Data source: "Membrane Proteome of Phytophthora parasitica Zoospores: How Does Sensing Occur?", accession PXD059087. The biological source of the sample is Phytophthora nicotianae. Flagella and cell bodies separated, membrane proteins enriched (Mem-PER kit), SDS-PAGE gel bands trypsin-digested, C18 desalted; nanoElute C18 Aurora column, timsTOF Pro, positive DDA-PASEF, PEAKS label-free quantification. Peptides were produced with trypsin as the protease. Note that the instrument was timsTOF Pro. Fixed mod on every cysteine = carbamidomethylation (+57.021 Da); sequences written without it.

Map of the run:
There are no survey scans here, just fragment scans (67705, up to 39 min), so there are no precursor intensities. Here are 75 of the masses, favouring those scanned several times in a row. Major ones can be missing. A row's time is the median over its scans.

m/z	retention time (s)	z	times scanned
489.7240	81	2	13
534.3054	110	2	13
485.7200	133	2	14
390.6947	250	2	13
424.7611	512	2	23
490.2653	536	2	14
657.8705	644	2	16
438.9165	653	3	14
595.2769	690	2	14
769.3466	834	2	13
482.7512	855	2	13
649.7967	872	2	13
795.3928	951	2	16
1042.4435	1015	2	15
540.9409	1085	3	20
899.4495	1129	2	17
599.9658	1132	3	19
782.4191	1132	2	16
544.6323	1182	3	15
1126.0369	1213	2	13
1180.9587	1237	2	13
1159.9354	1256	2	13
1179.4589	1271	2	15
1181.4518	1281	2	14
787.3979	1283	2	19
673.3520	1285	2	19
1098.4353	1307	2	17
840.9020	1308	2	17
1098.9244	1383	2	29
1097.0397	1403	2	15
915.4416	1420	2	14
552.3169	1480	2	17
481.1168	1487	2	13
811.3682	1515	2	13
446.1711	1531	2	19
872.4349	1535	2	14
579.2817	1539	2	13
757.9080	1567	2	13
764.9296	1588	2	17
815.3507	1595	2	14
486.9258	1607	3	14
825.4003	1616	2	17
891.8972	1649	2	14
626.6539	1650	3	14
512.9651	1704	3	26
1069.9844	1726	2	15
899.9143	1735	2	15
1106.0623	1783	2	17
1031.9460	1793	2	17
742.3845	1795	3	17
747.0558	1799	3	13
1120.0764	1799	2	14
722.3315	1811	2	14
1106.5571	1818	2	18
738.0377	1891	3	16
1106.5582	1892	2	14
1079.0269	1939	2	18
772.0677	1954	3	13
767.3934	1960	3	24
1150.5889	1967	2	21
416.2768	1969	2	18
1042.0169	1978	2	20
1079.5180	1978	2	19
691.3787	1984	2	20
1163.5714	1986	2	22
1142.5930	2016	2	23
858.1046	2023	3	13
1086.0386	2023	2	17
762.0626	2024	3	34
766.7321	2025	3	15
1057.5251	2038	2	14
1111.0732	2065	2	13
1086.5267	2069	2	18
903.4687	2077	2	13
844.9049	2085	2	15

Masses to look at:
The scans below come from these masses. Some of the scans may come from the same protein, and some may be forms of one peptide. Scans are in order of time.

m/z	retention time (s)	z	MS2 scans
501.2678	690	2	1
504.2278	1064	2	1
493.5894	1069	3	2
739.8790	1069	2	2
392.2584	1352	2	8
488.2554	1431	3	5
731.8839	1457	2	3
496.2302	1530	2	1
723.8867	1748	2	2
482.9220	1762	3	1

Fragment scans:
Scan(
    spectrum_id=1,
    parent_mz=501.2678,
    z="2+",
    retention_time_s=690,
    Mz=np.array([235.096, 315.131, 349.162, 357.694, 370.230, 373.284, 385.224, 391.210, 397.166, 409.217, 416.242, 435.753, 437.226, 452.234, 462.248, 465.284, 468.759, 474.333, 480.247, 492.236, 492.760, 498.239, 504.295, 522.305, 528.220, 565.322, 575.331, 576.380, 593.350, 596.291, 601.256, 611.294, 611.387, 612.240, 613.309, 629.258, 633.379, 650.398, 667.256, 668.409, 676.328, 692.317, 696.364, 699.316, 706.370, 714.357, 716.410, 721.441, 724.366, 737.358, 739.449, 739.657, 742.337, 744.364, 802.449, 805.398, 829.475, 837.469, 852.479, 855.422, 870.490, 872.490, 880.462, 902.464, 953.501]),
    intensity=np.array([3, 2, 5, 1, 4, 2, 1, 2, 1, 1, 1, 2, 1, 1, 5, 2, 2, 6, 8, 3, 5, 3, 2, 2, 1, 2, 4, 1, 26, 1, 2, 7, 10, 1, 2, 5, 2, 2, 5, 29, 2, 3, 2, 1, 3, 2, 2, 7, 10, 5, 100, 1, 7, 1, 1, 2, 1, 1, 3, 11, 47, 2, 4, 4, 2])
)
Interpreted peaks:
373.284 y3+ +LLK
474.333 y4+ +T
611.387 y5+ +H
668.409 y6+ +G
739.449 y7+ +A
370.230 y7++
870.490 y8+ +M
435.753 y8++
629.258 b6+
315.131 b6++
742.337 b7+ +L
855.422 b8+ +L
650.398 y6-H2O+
721.441 y7-H2O+
852.479 y8-H2O+
235.096 a2+
492.760 precursor-NH3++
397.166 int(MAGH)
465.284 int(HTLL)
Best candidate: MMAGHTLLK
Match confidence: very high, 99%
Source protein: ATP synthase subunit a (atp6, A0A222AK73)

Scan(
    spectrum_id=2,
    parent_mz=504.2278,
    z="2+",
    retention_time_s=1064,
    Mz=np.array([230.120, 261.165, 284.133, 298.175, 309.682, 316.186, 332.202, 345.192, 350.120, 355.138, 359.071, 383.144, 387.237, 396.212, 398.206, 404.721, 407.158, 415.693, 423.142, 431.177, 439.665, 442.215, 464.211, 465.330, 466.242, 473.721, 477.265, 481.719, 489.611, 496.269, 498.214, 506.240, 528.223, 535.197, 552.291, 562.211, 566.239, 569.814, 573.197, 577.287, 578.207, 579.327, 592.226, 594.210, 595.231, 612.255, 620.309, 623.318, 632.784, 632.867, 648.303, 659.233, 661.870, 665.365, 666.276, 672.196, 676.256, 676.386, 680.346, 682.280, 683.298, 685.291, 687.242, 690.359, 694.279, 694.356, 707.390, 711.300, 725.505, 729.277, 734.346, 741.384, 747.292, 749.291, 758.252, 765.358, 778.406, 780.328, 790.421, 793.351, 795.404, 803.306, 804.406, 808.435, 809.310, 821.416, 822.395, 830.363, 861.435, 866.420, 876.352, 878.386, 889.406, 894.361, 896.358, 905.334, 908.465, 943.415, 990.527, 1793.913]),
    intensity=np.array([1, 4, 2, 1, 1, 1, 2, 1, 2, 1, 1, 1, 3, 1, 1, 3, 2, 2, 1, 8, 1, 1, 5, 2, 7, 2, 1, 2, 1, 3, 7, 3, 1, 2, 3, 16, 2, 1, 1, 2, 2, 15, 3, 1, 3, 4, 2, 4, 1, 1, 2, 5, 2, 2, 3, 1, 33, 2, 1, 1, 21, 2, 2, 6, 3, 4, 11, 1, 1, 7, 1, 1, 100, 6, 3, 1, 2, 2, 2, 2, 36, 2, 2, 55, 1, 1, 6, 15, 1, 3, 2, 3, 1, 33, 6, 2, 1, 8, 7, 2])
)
Interpreted peaks:
284.133 y3+ +AGH
431.177 y4+ +M(ox)
562.211 y5+ +M
676.256 y6+ +N
747.292 y7+ +A
894.361 y8+ +F
332.202 b3+ +LFA
577.287 b5+ +NM
498.214 y5-CH4SO+
612.255 y6-CH4SO+
659.233 y6-NH3+
683.298 y7-CH4SO+
830.363 y8-CH4SO+
350.120 int(MM(ox)A)
Best candidate: LFANMM(ox)AGH
Match confidence: very high, 98%
Source protein: ATP synthase subunit a (atp6, A0A222AK73)

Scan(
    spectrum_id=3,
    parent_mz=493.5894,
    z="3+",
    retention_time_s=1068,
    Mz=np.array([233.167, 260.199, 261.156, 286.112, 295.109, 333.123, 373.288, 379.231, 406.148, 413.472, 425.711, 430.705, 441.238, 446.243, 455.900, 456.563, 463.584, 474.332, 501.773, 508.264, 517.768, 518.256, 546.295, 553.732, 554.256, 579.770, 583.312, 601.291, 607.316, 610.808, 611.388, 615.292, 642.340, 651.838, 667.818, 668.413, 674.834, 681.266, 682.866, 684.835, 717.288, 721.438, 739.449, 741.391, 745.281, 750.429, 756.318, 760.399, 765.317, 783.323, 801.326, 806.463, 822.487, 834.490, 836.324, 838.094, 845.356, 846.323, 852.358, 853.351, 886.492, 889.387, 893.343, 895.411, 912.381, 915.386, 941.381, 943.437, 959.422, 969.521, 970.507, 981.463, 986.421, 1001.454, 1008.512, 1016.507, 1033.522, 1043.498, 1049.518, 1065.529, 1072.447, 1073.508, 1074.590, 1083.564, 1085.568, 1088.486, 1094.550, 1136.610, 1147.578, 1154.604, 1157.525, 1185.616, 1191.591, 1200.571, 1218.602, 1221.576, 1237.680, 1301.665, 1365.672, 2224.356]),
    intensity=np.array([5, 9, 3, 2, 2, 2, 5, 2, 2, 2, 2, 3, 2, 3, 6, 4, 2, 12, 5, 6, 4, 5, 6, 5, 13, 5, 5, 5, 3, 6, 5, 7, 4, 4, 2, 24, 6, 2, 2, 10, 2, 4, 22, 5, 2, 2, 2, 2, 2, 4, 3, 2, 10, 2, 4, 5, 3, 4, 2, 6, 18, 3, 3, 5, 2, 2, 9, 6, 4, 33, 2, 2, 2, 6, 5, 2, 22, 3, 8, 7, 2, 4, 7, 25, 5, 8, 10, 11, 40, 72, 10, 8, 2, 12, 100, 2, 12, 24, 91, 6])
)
Compared with scan 2, the neutral mass is about 471.31 Da heavier. Moved by the same mass: scan 2's y5+ to 1033.522 (y9+ here), y6+ to 1147.578 (y10+ here), y7+ to 1218.602 (y11+ here), y8+ to 1365.672 (y12+ here).
Interpreted peaks:
260.199 y2+ +LK
373.288 y3+ +L
474.332 y4+ +T
611.388 y5+ +H
668.413 y6+ +G
739.449 y7+ +A
886.492 y8+ +M(ox)
1033.522 y9+ +M(ox)
1147.578 y10+ +N
1218.602 y11+ +A
1365.672 y12+ +F
446.243 b4+
721.438 y7-H2O+
822.487 y8-CH4SO+
969.521 y9-CH4SO+
1016.507 y9-NH3+
508.264 y9-H2O++
1083.564 y10-CH4SO+
1154.604 y11-CH4SO+
601.291 y11-NH3++
674.834 y12-NH3++
1088.486 b10-H2O+
233.167 a2+
333.123 int(ANM(ox))
Best candidate: LFANM(ox)M(ox)AGHTLLK
Match confidence: very high, 99%
Source protein: ATP synthase subunit a (atp6, A0A222AK73)

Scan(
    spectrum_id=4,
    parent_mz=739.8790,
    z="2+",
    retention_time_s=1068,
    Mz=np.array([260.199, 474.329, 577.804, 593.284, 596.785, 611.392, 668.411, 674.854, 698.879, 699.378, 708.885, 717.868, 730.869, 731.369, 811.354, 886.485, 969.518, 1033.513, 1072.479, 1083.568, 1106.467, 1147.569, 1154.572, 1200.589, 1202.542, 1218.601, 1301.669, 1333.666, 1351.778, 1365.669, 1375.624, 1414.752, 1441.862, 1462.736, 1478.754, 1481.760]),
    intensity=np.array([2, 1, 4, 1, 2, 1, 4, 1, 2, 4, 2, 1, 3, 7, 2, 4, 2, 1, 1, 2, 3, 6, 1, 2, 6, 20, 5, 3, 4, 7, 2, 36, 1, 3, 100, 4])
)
The same neutral mass as scan 3, in a different charge state and at about the same time. The peaks in common include that scan's y4+, y5+, y6+, y8+, y9+, y10+, y11+ and y12+.
Interpreted peaks:
260.199 y2+ +LK
474.329 y4+ +TL
611.392 y5+ +H
668.411 y6+ +G
886.485 y8+ +M(ox)A
1033.513 y9+ +M(ox)
1147.569 y10+ +N
1218.601 y11+ +A
1365.669 y12+ +F
593.284 b5+
811.354 b7+ +M(ox)A
1106.467 b10+ +GHT
969.518 y9-CH4SO+
1083.568 y10-CH4SO+
1200.589 y11-H2O+
1301.669 y12-CH4SO+
1202.542 b11-NH3+
730.869 precursor-H2O++
731.369 precursor-NH3++
1478.754 precursor+
Best candidate: LFANM(ox)M(ox)AGHTLLK
Match confidence: very high, 99%
Source protein: ATP synthase subunit a (atp6, A0A222AK73)

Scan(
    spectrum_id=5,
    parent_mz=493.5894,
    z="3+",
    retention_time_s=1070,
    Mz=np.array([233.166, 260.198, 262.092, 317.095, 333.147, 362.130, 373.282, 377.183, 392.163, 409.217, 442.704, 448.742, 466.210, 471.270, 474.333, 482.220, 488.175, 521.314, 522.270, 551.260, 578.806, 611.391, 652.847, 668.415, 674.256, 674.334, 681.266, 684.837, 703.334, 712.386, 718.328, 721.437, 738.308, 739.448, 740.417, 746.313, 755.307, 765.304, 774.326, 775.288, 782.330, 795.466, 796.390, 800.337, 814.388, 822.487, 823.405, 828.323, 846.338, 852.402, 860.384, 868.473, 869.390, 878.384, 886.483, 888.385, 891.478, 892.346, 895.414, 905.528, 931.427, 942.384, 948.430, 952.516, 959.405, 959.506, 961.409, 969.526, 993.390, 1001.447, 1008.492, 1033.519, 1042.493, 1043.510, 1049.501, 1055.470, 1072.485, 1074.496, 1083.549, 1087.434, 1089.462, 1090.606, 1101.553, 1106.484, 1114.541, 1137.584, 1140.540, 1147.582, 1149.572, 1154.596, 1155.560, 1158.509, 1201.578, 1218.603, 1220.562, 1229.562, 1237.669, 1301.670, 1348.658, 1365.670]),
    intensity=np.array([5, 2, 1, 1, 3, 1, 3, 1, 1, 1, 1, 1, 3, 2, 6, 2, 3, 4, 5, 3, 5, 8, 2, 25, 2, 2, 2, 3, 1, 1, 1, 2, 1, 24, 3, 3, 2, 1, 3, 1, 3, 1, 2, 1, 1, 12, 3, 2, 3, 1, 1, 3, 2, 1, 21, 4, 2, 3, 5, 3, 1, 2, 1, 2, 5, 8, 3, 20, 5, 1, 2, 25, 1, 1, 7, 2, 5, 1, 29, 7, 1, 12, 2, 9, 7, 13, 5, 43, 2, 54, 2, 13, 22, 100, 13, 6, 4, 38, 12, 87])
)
The same precursor as scan 3 and at about the same time. The peaks in common include that scan's y5+, y6+, y7+, y8+, y9+, y10+, y11+ and y12+.
Interpreted peaks:
260.198 y2+ +LK
373.282 y3+ +L
474.333 y4+ +T
611.391 y5+ +H
668.415 y6+ +G
739.448 y7+ +A
886.483 y8+ +M(ox)
1033.519 y9+ +M(ox)
1147.582 y10+ +N
1218.603 y11+ +A
1365.670 y12+ +F
1106.484 b10+
721.437 y7-H2O+
822.487 y8-CH4SO+
868.473 y8-H2O+
969.526 y9-CH4SO+
1201.578 y11-NH3+
1301.670 y12-CH4SO+
1348.658 y12-NH3+
674.334 y12-H2O++
1089.462 b10-NH3+
1155.560 b11-CH4SO+
233.166 a2+
Best candidate: LFANM(ox)M(ox)AGHTLLK
Match confidence: very high, 99%
Source protein: ATP synthase subunit a (atp6, A0A222AK73)

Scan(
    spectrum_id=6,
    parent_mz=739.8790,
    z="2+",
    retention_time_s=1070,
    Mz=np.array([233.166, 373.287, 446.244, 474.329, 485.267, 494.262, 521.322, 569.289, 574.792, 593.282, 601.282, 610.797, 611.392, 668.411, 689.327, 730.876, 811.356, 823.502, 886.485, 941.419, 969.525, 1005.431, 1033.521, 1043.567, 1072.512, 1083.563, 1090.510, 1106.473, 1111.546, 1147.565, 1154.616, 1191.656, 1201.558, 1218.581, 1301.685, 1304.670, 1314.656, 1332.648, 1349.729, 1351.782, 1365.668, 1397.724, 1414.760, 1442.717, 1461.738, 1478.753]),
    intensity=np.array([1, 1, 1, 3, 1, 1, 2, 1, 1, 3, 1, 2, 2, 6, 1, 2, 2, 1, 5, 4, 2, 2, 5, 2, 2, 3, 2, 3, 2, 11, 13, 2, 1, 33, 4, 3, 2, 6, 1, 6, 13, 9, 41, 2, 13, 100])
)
Same precursor as scan 4 and at about the same time. Recurring here: that scan's y4+, y5+, y6+, y8+, y9+, y10+, y11+ and y12+.
Interpreted peaks:
373.287 y3+ +LLK
474.329 y4+ +T
611.392 y5+ +H
668.411 y6+ +G
886.485 y8+ +M(ox)A
1033.521 y9+ +M(ox)
1147.565 y10+ +N
1218.581 y11+ +A
1365.668 y12+ +F
446.244 b4+
593.282 b5+ +M(ox)
811.356 b7+ +M(ox)A
1005.431 b9+ +GH
1106.473 b10+ +T
1332.648 b12+ +LL
969.525 y9-CH4SO+
1083.563 y10-CH4SO+
1201.558 b11-H2O+
601.282 b11-H2O++
1314.656 b12-H2O+
233.166 a2+
730.876 precursor-H2O++
1478.753 precursor+
Best candidate: LFANM(ox)M(ox)AGHTLLK
Match confidence: very high, 99%
Source protein: ATP synthase subunit a (atp6, A0A222AK73)

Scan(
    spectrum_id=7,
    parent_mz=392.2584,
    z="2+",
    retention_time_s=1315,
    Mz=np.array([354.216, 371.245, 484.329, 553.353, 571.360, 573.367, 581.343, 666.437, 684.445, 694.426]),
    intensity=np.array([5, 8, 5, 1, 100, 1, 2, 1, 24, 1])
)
Interpreted peaks:
371.245 y3+ +PVR
484.329 y4+ +L
571.360 y5+ +S
684.445 y6+ +I
354.216 y3-NH3+
553.353 y5-H2O+
666.437 y6-H2O+
Best candidate: VISLPVR
Match confidence: high, 95%
Source protein: ATP synthase subunit a (atp6, A0A222AK73)

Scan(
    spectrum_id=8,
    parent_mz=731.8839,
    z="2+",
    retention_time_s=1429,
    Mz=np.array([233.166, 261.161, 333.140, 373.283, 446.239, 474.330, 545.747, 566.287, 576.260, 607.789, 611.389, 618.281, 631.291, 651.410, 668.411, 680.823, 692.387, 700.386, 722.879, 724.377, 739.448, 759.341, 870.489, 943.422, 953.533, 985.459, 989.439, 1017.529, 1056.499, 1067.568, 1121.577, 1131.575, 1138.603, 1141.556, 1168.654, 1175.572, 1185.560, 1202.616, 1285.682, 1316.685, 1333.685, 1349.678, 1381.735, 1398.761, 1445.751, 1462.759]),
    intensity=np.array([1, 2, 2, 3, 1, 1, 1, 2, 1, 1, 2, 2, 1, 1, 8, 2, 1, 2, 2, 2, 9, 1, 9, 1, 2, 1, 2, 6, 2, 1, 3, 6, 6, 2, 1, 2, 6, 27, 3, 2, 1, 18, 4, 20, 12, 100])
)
Against scan 4, the neutral mass is about 15.99 Da lighter. The peaks in common include that scan's y4+, y5+ and y6+. Shifted by that mass: scan 4's y8+ to 870.489, y9+ to 1017.529, y10+ to 1131.575, y11+ to 1202.616, y12+ to 1349.678.
Interpreted peaks:
373.283 y3+ +LLK
474.330 y4+ +T
611.389 y5+ +H
668.411 y6+ +G
739.448 y7+ +A
870.489 y8+ +M
1017.529 y9+ +M(ox)
1131.575 y10+ +N
566.287 y10++
1202.616 y11+ +A
1349.678 y12+ +F
261.161 b2+ +LF
446.239 b4+ +AN
989.439 b9+
545.747 b10++ +T
953.533 y9-CH4SO+
1067.568 y10-CH4SO+
1138.603 y11-CH4SO+
1285.682 y12-CH4SO+
1185.560 b11-H2O+
233.166 a2+
722.879 precursor-H2O++
1462.759 precursor+
Best candidate: LFANM(ox)MAGHTLLK
Match confidence: very high, 98%
Source protein: ATP synthase subunit a (atp6, A0A222AK73)

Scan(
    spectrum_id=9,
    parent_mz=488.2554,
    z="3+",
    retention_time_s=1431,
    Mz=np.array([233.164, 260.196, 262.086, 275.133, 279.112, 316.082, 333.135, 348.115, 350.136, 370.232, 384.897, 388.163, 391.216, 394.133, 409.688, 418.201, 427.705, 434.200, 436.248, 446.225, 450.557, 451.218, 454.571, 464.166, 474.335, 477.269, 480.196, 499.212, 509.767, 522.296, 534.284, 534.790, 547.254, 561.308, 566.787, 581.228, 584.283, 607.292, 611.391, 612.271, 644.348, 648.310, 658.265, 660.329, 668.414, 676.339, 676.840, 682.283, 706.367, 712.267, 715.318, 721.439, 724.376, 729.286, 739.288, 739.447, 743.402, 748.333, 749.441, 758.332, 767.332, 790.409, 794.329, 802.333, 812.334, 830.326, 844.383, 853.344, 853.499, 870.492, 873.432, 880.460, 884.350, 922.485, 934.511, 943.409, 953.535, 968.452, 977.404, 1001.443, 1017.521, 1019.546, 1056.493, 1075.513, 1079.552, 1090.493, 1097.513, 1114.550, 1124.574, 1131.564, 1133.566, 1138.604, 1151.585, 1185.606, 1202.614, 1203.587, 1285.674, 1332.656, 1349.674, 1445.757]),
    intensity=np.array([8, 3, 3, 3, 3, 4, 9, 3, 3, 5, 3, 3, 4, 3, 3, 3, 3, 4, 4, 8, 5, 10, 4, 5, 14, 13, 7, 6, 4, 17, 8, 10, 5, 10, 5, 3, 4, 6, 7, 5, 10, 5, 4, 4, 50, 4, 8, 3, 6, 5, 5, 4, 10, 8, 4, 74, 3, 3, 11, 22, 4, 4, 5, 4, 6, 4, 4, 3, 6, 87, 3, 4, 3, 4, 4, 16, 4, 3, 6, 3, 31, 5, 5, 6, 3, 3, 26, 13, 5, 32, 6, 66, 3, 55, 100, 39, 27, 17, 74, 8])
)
Same neutral mass as scan 8, at another charge and at about the same time. Shared peaks include scan 8's y5+, y6+, y7+, y8+, y9+, y10+, y11+ and y12+.
Interpreted peaks:
260.196 y2+ +LK
474.335 y4+ +TL
611.391 y5+ +H
668.414 y6+ +G
739.447 y7+ +A
370.232 y7++
870.492 y8+ +M
1017.521 y9+ +M(ox)
1131.564 y10+ +N
1202.614 y11+ +A
1349.674 y12+ +F
1090.493 b10+
1203.587 b11+ +L
721.439 y7-H2O+
953.535 y9-CH4SO+
1114.550 y10-NH3+
1138.604 y11-CH4SO+
1185.606 y11-NH3+
1285.674 y12-CH4SO+
1332.656 y12-NH3+
233.164 a2+
262.086 int(NM(ox))
464.166 int(ANM(ox)M)
480.196 int(FANM(ox))
Best candidate: LFANM(ox)MAGHTLLK
Match confidence: high, 95%
Source protein: ATP synthase subunit a (atp6, A0A222AK73)

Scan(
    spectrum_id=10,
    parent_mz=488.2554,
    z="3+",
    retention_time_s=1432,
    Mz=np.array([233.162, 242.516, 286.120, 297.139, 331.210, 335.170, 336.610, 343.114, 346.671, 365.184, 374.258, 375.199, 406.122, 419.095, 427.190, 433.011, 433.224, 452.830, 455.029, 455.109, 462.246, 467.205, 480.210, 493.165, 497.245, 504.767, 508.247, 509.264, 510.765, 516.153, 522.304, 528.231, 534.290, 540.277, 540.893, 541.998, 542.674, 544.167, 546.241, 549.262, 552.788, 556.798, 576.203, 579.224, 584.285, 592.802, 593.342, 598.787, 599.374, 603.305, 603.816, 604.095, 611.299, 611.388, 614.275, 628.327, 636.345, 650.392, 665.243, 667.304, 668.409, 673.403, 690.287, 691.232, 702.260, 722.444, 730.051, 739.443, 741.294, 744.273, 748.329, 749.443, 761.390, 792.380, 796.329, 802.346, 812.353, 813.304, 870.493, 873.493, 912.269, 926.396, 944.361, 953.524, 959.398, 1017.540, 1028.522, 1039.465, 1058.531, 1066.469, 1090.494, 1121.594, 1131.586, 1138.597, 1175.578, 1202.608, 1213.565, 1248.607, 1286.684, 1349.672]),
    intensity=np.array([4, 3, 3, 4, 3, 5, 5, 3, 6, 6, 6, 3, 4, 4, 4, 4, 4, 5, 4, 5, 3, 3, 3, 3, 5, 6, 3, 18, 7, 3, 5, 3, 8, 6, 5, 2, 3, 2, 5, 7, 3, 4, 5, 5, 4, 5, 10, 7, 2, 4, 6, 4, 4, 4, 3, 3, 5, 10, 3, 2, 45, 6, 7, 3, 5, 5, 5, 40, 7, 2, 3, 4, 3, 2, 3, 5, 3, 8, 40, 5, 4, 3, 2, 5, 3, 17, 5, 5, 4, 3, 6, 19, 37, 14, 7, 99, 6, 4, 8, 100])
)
Same precursor as scan 9 and at about the same time. Recurring here: that scan's y5+, y6+, y7+, y8+, y9+, y10+, y11+ and y12+.
Interpreted peaks:
611.388 y5+
668.409 y6+ +G
739.443 y7+ +A
870.493 y8+ +M
1017.540 y9+ +M(ox)
509.264 y9++
1131.586 y10+ +N
1202.608 y11+ +A
1349.672 y12+ +F
1090.494 b10+
650.392 y6-H2O+
953.524 y9-CH4SO+
592.802 y11-H2O++
233.162 a2+
Best candidate: LFANM(ox)MAGHTLLK
Match confidence: very high, 98%
Source protein: ATP synthase subunit a (atp6, A0A222AK73)

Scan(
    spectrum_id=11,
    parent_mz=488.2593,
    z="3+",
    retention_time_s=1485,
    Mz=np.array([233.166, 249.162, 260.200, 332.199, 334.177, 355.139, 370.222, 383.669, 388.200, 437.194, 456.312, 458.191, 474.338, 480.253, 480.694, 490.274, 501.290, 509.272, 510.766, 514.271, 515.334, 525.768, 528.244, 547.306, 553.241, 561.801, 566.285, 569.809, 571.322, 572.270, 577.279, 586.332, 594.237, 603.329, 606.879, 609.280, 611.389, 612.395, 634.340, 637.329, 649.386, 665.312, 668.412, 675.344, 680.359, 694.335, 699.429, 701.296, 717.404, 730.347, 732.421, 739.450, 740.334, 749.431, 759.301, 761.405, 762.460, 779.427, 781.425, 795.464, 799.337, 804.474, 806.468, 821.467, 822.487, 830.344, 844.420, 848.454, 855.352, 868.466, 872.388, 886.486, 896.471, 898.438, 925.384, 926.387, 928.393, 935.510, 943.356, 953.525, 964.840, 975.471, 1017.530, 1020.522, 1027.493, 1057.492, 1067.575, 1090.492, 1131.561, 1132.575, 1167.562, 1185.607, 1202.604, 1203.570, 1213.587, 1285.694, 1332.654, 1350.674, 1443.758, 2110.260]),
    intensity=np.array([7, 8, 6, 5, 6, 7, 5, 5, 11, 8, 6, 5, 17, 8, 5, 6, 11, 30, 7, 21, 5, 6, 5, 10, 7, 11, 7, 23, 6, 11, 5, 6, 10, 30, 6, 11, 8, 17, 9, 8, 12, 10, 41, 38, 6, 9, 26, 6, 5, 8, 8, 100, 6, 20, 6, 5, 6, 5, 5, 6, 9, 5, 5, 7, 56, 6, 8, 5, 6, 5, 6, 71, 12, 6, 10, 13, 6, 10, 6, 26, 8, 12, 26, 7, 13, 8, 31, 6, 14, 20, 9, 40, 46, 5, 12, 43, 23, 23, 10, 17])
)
The same neutral mass as scan 8, at another charge. A modification may sit on another residue here, which would move the fragments between the two sites. The peaks in common include scan 8's y4+, y5+, y6+, y7+, y9+, y10+, y10++ and y11+.
Interpreted peaks:
260.200 y2+ +LK
474.338 y4+ +TL
611.389 y5+ +H
668.412 y6+ +G
739.450 y7+ +A
370.222 y7++
886.486 y8+ +M(ox)
1017.530 y9+ +M
509.272 y9++
1131.561 y10+ +N
566.285 y10++
1202.604 y11+ +A
675.344 y12++ +F
332.199 b3+ +LFA
577.279 b5+ +NM
1090.492 b10+
1203.570 b11+ +L
456.312 y4-H2O+
822.487 y8-CH4SO+
868.466 y8-H2O+
953.525 y9-CH4SO+
1067.575 y10-CH4SO+
1332.654 y12-NH3+
233.166 a2+
Best candidate: LFANMM(ox)AGHTLLK
Match confidence: very high, 99%
Source protein: ATP synthase subunit a (atp6, A0A222AK73)

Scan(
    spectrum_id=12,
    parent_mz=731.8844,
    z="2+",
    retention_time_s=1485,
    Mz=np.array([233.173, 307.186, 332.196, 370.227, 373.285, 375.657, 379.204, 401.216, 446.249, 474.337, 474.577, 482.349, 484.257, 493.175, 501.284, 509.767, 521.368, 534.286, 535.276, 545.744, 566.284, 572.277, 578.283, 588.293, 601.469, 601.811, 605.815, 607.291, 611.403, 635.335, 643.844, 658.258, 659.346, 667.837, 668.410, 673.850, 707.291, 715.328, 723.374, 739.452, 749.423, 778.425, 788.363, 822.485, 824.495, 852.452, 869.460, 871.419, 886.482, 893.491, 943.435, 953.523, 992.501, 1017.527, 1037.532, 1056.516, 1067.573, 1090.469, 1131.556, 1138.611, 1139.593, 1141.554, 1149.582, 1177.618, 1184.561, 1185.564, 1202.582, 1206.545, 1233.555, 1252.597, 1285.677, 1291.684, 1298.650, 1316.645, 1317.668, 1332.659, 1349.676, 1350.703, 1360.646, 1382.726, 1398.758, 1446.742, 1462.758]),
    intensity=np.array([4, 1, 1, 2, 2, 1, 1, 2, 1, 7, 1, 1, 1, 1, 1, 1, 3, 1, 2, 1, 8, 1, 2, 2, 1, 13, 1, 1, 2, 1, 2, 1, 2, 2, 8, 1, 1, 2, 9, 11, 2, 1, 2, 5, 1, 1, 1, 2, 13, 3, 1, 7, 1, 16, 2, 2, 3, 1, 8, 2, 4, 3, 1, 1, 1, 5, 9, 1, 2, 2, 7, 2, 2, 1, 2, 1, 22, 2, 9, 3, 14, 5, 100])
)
The same precursor as scan 8. A modification may sit on another residue here, which would move the fragments between the two sites. Recurring here: scan 8's y3+, y4+, y6+, y7+, y9+, y10+, y10++ and y12+.
Interpreted peaks:
373.285 y3+ +LLK
474.337 y4+ +T
668.410 y6+ +GH
739.452 y7+ +A
370.227 y7++
886.482 y8+ +M(ox)
1017.527 y9+ +M
1131.556 y10+ +N
566.284 y10++
1202.582 y11+ +A
601.811 y11++
1349.676 y12+ +F
332.196 b3+ +LFA
1090.469 b10+
545.744 b10++
1316.645 b12+ +LL
822.485 y8-CH4SO+
869.460 y8-NH3+
953.523 y9-CH4SO+
1067.573 y10-CH4SO+
534.286 y10-CH4SO++
1138.611 y11-CH4SO+
1285.677 y12-CH4SO+
1332.659 y12-NH3+
707.291 b6-NH3+
1185.564 b11-H2O+
1298.650 b12-H2O+
723.374 precursor-NH3++
1462.758 precursor+
Best candidate: LFANMM(ox)AGHTLLK
Match confidence: very high, 99%
Source protein: ATP synthase subunit a (atp6, A0A222AK73)

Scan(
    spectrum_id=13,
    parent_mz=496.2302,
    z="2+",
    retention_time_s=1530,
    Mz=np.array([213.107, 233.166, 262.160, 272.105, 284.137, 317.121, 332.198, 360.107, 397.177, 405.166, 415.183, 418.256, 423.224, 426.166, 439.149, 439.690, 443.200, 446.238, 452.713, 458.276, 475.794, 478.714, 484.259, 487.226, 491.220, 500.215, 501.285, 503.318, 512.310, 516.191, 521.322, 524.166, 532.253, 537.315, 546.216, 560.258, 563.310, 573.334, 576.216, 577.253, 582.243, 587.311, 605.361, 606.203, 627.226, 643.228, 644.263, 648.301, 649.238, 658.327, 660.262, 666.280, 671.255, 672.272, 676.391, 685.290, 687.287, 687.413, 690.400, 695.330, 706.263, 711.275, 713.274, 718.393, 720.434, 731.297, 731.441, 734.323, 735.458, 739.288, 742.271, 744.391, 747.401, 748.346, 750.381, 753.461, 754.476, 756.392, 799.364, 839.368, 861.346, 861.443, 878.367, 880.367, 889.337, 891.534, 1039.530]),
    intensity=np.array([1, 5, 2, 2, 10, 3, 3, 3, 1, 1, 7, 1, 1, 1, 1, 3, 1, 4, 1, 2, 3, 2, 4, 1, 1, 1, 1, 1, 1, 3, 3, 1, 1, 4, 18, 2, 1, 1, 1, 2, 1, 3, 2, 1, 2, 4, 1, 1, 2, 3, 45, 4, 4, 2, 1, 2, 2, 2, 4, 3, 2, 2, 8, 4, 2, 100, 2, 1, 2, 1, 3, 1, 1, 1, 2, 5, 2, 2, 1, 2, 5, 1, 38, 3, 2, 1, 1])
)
Against scan 2, the neutral mass is about 16.00 Da lighter. The peaks in common include that scan's b3+ and y3+. Moved by the same mass: scan 2's y4+ to 415.183, y5+ to 546.216, y6+ to 660.262, y7+ to 731.297, y8+ to 878.367.
Interpreted peaks:
284.137 y3+ +AGH
415.183 y4+ +M
546.216 y5+ +M
660.262 y6+ +N
731.297 y7+ +A
878.367 y8+ +F
439.690 y8++
332.198 b3+ +LFA
446.238 b4+ +N
643.228 y6-NH3+
861.346 y8-NH3+
560.258 b5-NH3+
233.166 a2+
487.226 precursor-H2O++
Best candidate: LFANMMAGH
Match confidence: very high, 99%
Source protein: ATP synthase subunit a (atp6, A0A222AK73)

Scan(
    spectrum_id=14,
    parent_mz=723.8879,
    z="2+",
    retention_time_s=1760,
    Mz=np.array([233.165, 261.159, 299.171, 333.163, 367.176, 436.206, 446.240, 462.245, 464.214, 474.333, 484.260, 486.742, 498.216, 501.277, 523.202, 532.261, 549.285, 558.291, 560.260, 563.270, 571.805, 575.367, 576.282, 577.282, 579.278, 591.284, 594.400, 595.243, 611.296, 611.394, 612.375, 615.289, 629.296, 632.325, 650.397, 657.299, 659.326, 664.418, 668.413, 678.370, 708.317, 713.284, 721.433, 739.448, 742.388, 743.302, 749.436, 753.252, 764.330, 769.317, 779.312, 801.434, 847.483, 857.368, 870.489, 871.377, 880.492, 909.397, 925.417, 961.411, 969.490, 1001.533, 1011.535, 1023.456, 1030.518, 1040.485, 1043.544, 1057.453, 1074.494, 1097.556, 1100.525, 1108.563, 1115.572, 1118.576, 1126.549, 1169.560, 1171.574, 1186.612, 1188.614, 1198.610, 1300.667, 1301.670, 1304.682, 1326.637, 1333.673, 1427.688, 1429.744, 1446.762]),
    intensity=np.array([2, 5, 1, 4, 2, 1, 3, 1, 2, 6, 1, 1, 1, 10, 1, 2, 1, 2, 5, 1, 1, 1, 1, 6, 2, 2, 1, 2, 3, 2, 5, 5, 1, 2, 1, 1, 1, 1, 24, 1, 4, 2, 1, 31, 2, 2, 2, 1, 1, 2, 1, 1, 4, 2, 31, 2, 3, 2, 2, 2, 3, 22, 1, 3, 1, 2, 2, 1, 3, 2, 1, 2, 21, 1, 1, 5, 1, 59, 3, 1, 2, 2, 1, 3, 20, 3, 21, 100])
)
Against scan 9, the neutral mass is about 15.98 Da lighter. The peaks in common include scan 9's y4+, y5+, y6+, y7+ and y8+. Moved by the same mass: scan 9's b10+ to 1074.494, y9+ to 1001.533, y10+ to 1115.572, y11+ to 1186.612, y12+ to 1333.673.
Interpreted peaks:
474.333 y4+
611.394 y5+ +H
668.413 y6+ +G
739.448 y7+ +A
870.489 y8+ +M
1001.533 y9+ +M
501.277 y9++
1115.572 y10+ +N
558.291 y10++
1186.612 y11+ +A
1333.673 y12+ +F
261.159 b2+ +LF
446.240 b4+ +AN
577.282 b5+ +M
708.317 b6+ +M
1074.494 b10+
1300.667 b12+ +LL
650.397 y6-H2O+
721.433 y7-H2O+
1097.556 y10-H2O+
549.285 y10-H2O++
560.260 b5-NH3+
1057.453 b10-NH3+
1169.560 b11-H2O+
233.165 a2+
1446.762 precursor+
367.176 int(AGHT)
1301.670 b12+ iso1
Best candidate: LFANMMAGHTLLK
Match confidence: very high, 99%
Source protein: ATP synthase subunit a (atp6, A0A222AK73)

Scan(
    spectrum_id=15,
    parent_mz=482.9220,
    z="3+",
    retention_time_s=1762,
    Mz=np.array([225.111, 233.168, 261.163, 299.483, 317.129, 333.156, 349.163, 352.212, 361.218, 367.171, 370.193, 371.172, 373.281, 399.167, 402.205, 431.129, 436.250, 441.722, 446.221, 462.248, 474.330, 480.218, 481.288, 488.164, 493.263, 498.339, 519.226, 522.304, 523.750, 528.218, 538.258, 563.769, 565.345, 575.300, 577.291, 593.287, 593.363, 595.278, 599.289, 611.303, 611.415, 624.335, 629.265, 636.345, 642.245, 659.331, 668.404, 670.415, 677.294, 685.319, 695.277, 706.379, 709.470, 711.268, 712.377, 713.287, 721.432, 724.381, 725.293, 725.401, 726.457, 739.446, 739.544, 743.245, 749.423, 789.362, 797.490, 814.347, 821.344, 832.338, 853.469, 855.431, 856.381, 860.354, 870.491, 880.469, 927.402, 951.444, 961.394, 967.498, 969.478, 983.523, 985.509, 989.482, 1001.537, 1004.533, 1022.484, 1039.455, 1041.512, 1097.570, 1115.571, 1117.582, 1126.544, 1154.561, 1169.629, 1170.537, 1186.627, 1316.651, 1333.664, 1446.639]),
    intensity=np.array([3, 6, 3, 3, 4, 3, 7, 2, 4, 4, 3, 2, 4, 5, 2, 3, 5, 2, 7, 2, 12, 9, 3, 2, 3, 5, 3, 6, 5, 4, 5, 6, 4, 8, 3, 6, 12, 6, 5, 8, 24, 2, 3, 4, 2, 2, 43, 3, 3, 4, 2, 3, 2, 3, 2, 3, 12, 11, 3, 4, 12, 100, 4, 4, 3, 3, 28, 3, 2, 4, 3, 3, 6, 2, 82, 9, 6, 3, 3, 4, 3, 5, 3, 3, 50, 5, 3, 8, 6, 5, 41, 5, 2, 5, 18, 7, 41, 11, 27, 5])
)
Same neutral mass as scan 14, in a different charge state and at about the same time. Recurring here: that scan's y4+, y6+, y7+, y8+, y9+, y10+, y11+ and y12+.
Interpreted peaks:
373.281 y3+ +LLK
474.330 y4+ +T
668.404 y6+ +GH
739.446 y7+ +A
870.491 y8+ +M
1001.537 y9+ +M
1115.571 y10+ +N
1186.627 y11+ +A
1333.664 y12+ +F
261.163 b2+ +LF
577.291 b5+ +ANM
721.432 y7-H2O+
361.218 y7-H2O++
853.469 y8-NH3+
983.523 y9-H2O+
1097.570 y10-H2O+
1316.651 y12-NH3+
1170.537 b11-NH3+
233.168 a2+
317.129 int(ANM)
333.156 int(FAN)
367.171 int(AGHT)
Best candidate: LFANMMAGHTLLK
Match confidence: high, 90%
Source protein: ATP synthase subunit a (atp6, A0A222AK73)

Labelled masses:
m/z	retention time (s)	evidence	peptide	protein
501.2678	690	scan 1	MMAGHTLLK	atp6
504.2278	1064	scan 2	LFANMM(ox)AGH	atp6
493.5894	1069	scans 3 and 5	LFANM(ox)M(ox)AGHTLLK	atp6
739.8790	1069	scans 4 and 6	LFANM(ox)M(ox)AGHTLLK	atp6
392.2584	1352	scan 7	VISLPVR	atp6
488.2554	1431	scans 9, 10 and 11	LFANMM(ox)AGHTLLK	atp6
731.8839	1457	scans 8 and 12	LFANMM(ox)AGHTLLK	atp6
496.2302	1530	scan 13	LFANMMAGH	atp6
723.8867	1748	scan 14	LFANMMAGHTLLK	atp6
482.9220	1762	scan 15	LFANMMAGHTLLK	atp6

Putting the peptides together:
- Scans 1, 2, 3, 4, 5, 6, 7, 8, 9, 10, 11, 12, 13, 14 and 15: 4 peptides of ATP synthase subunit a (atp6, A0A222AK73). These scans cover residues 160-179 of its 239 residues.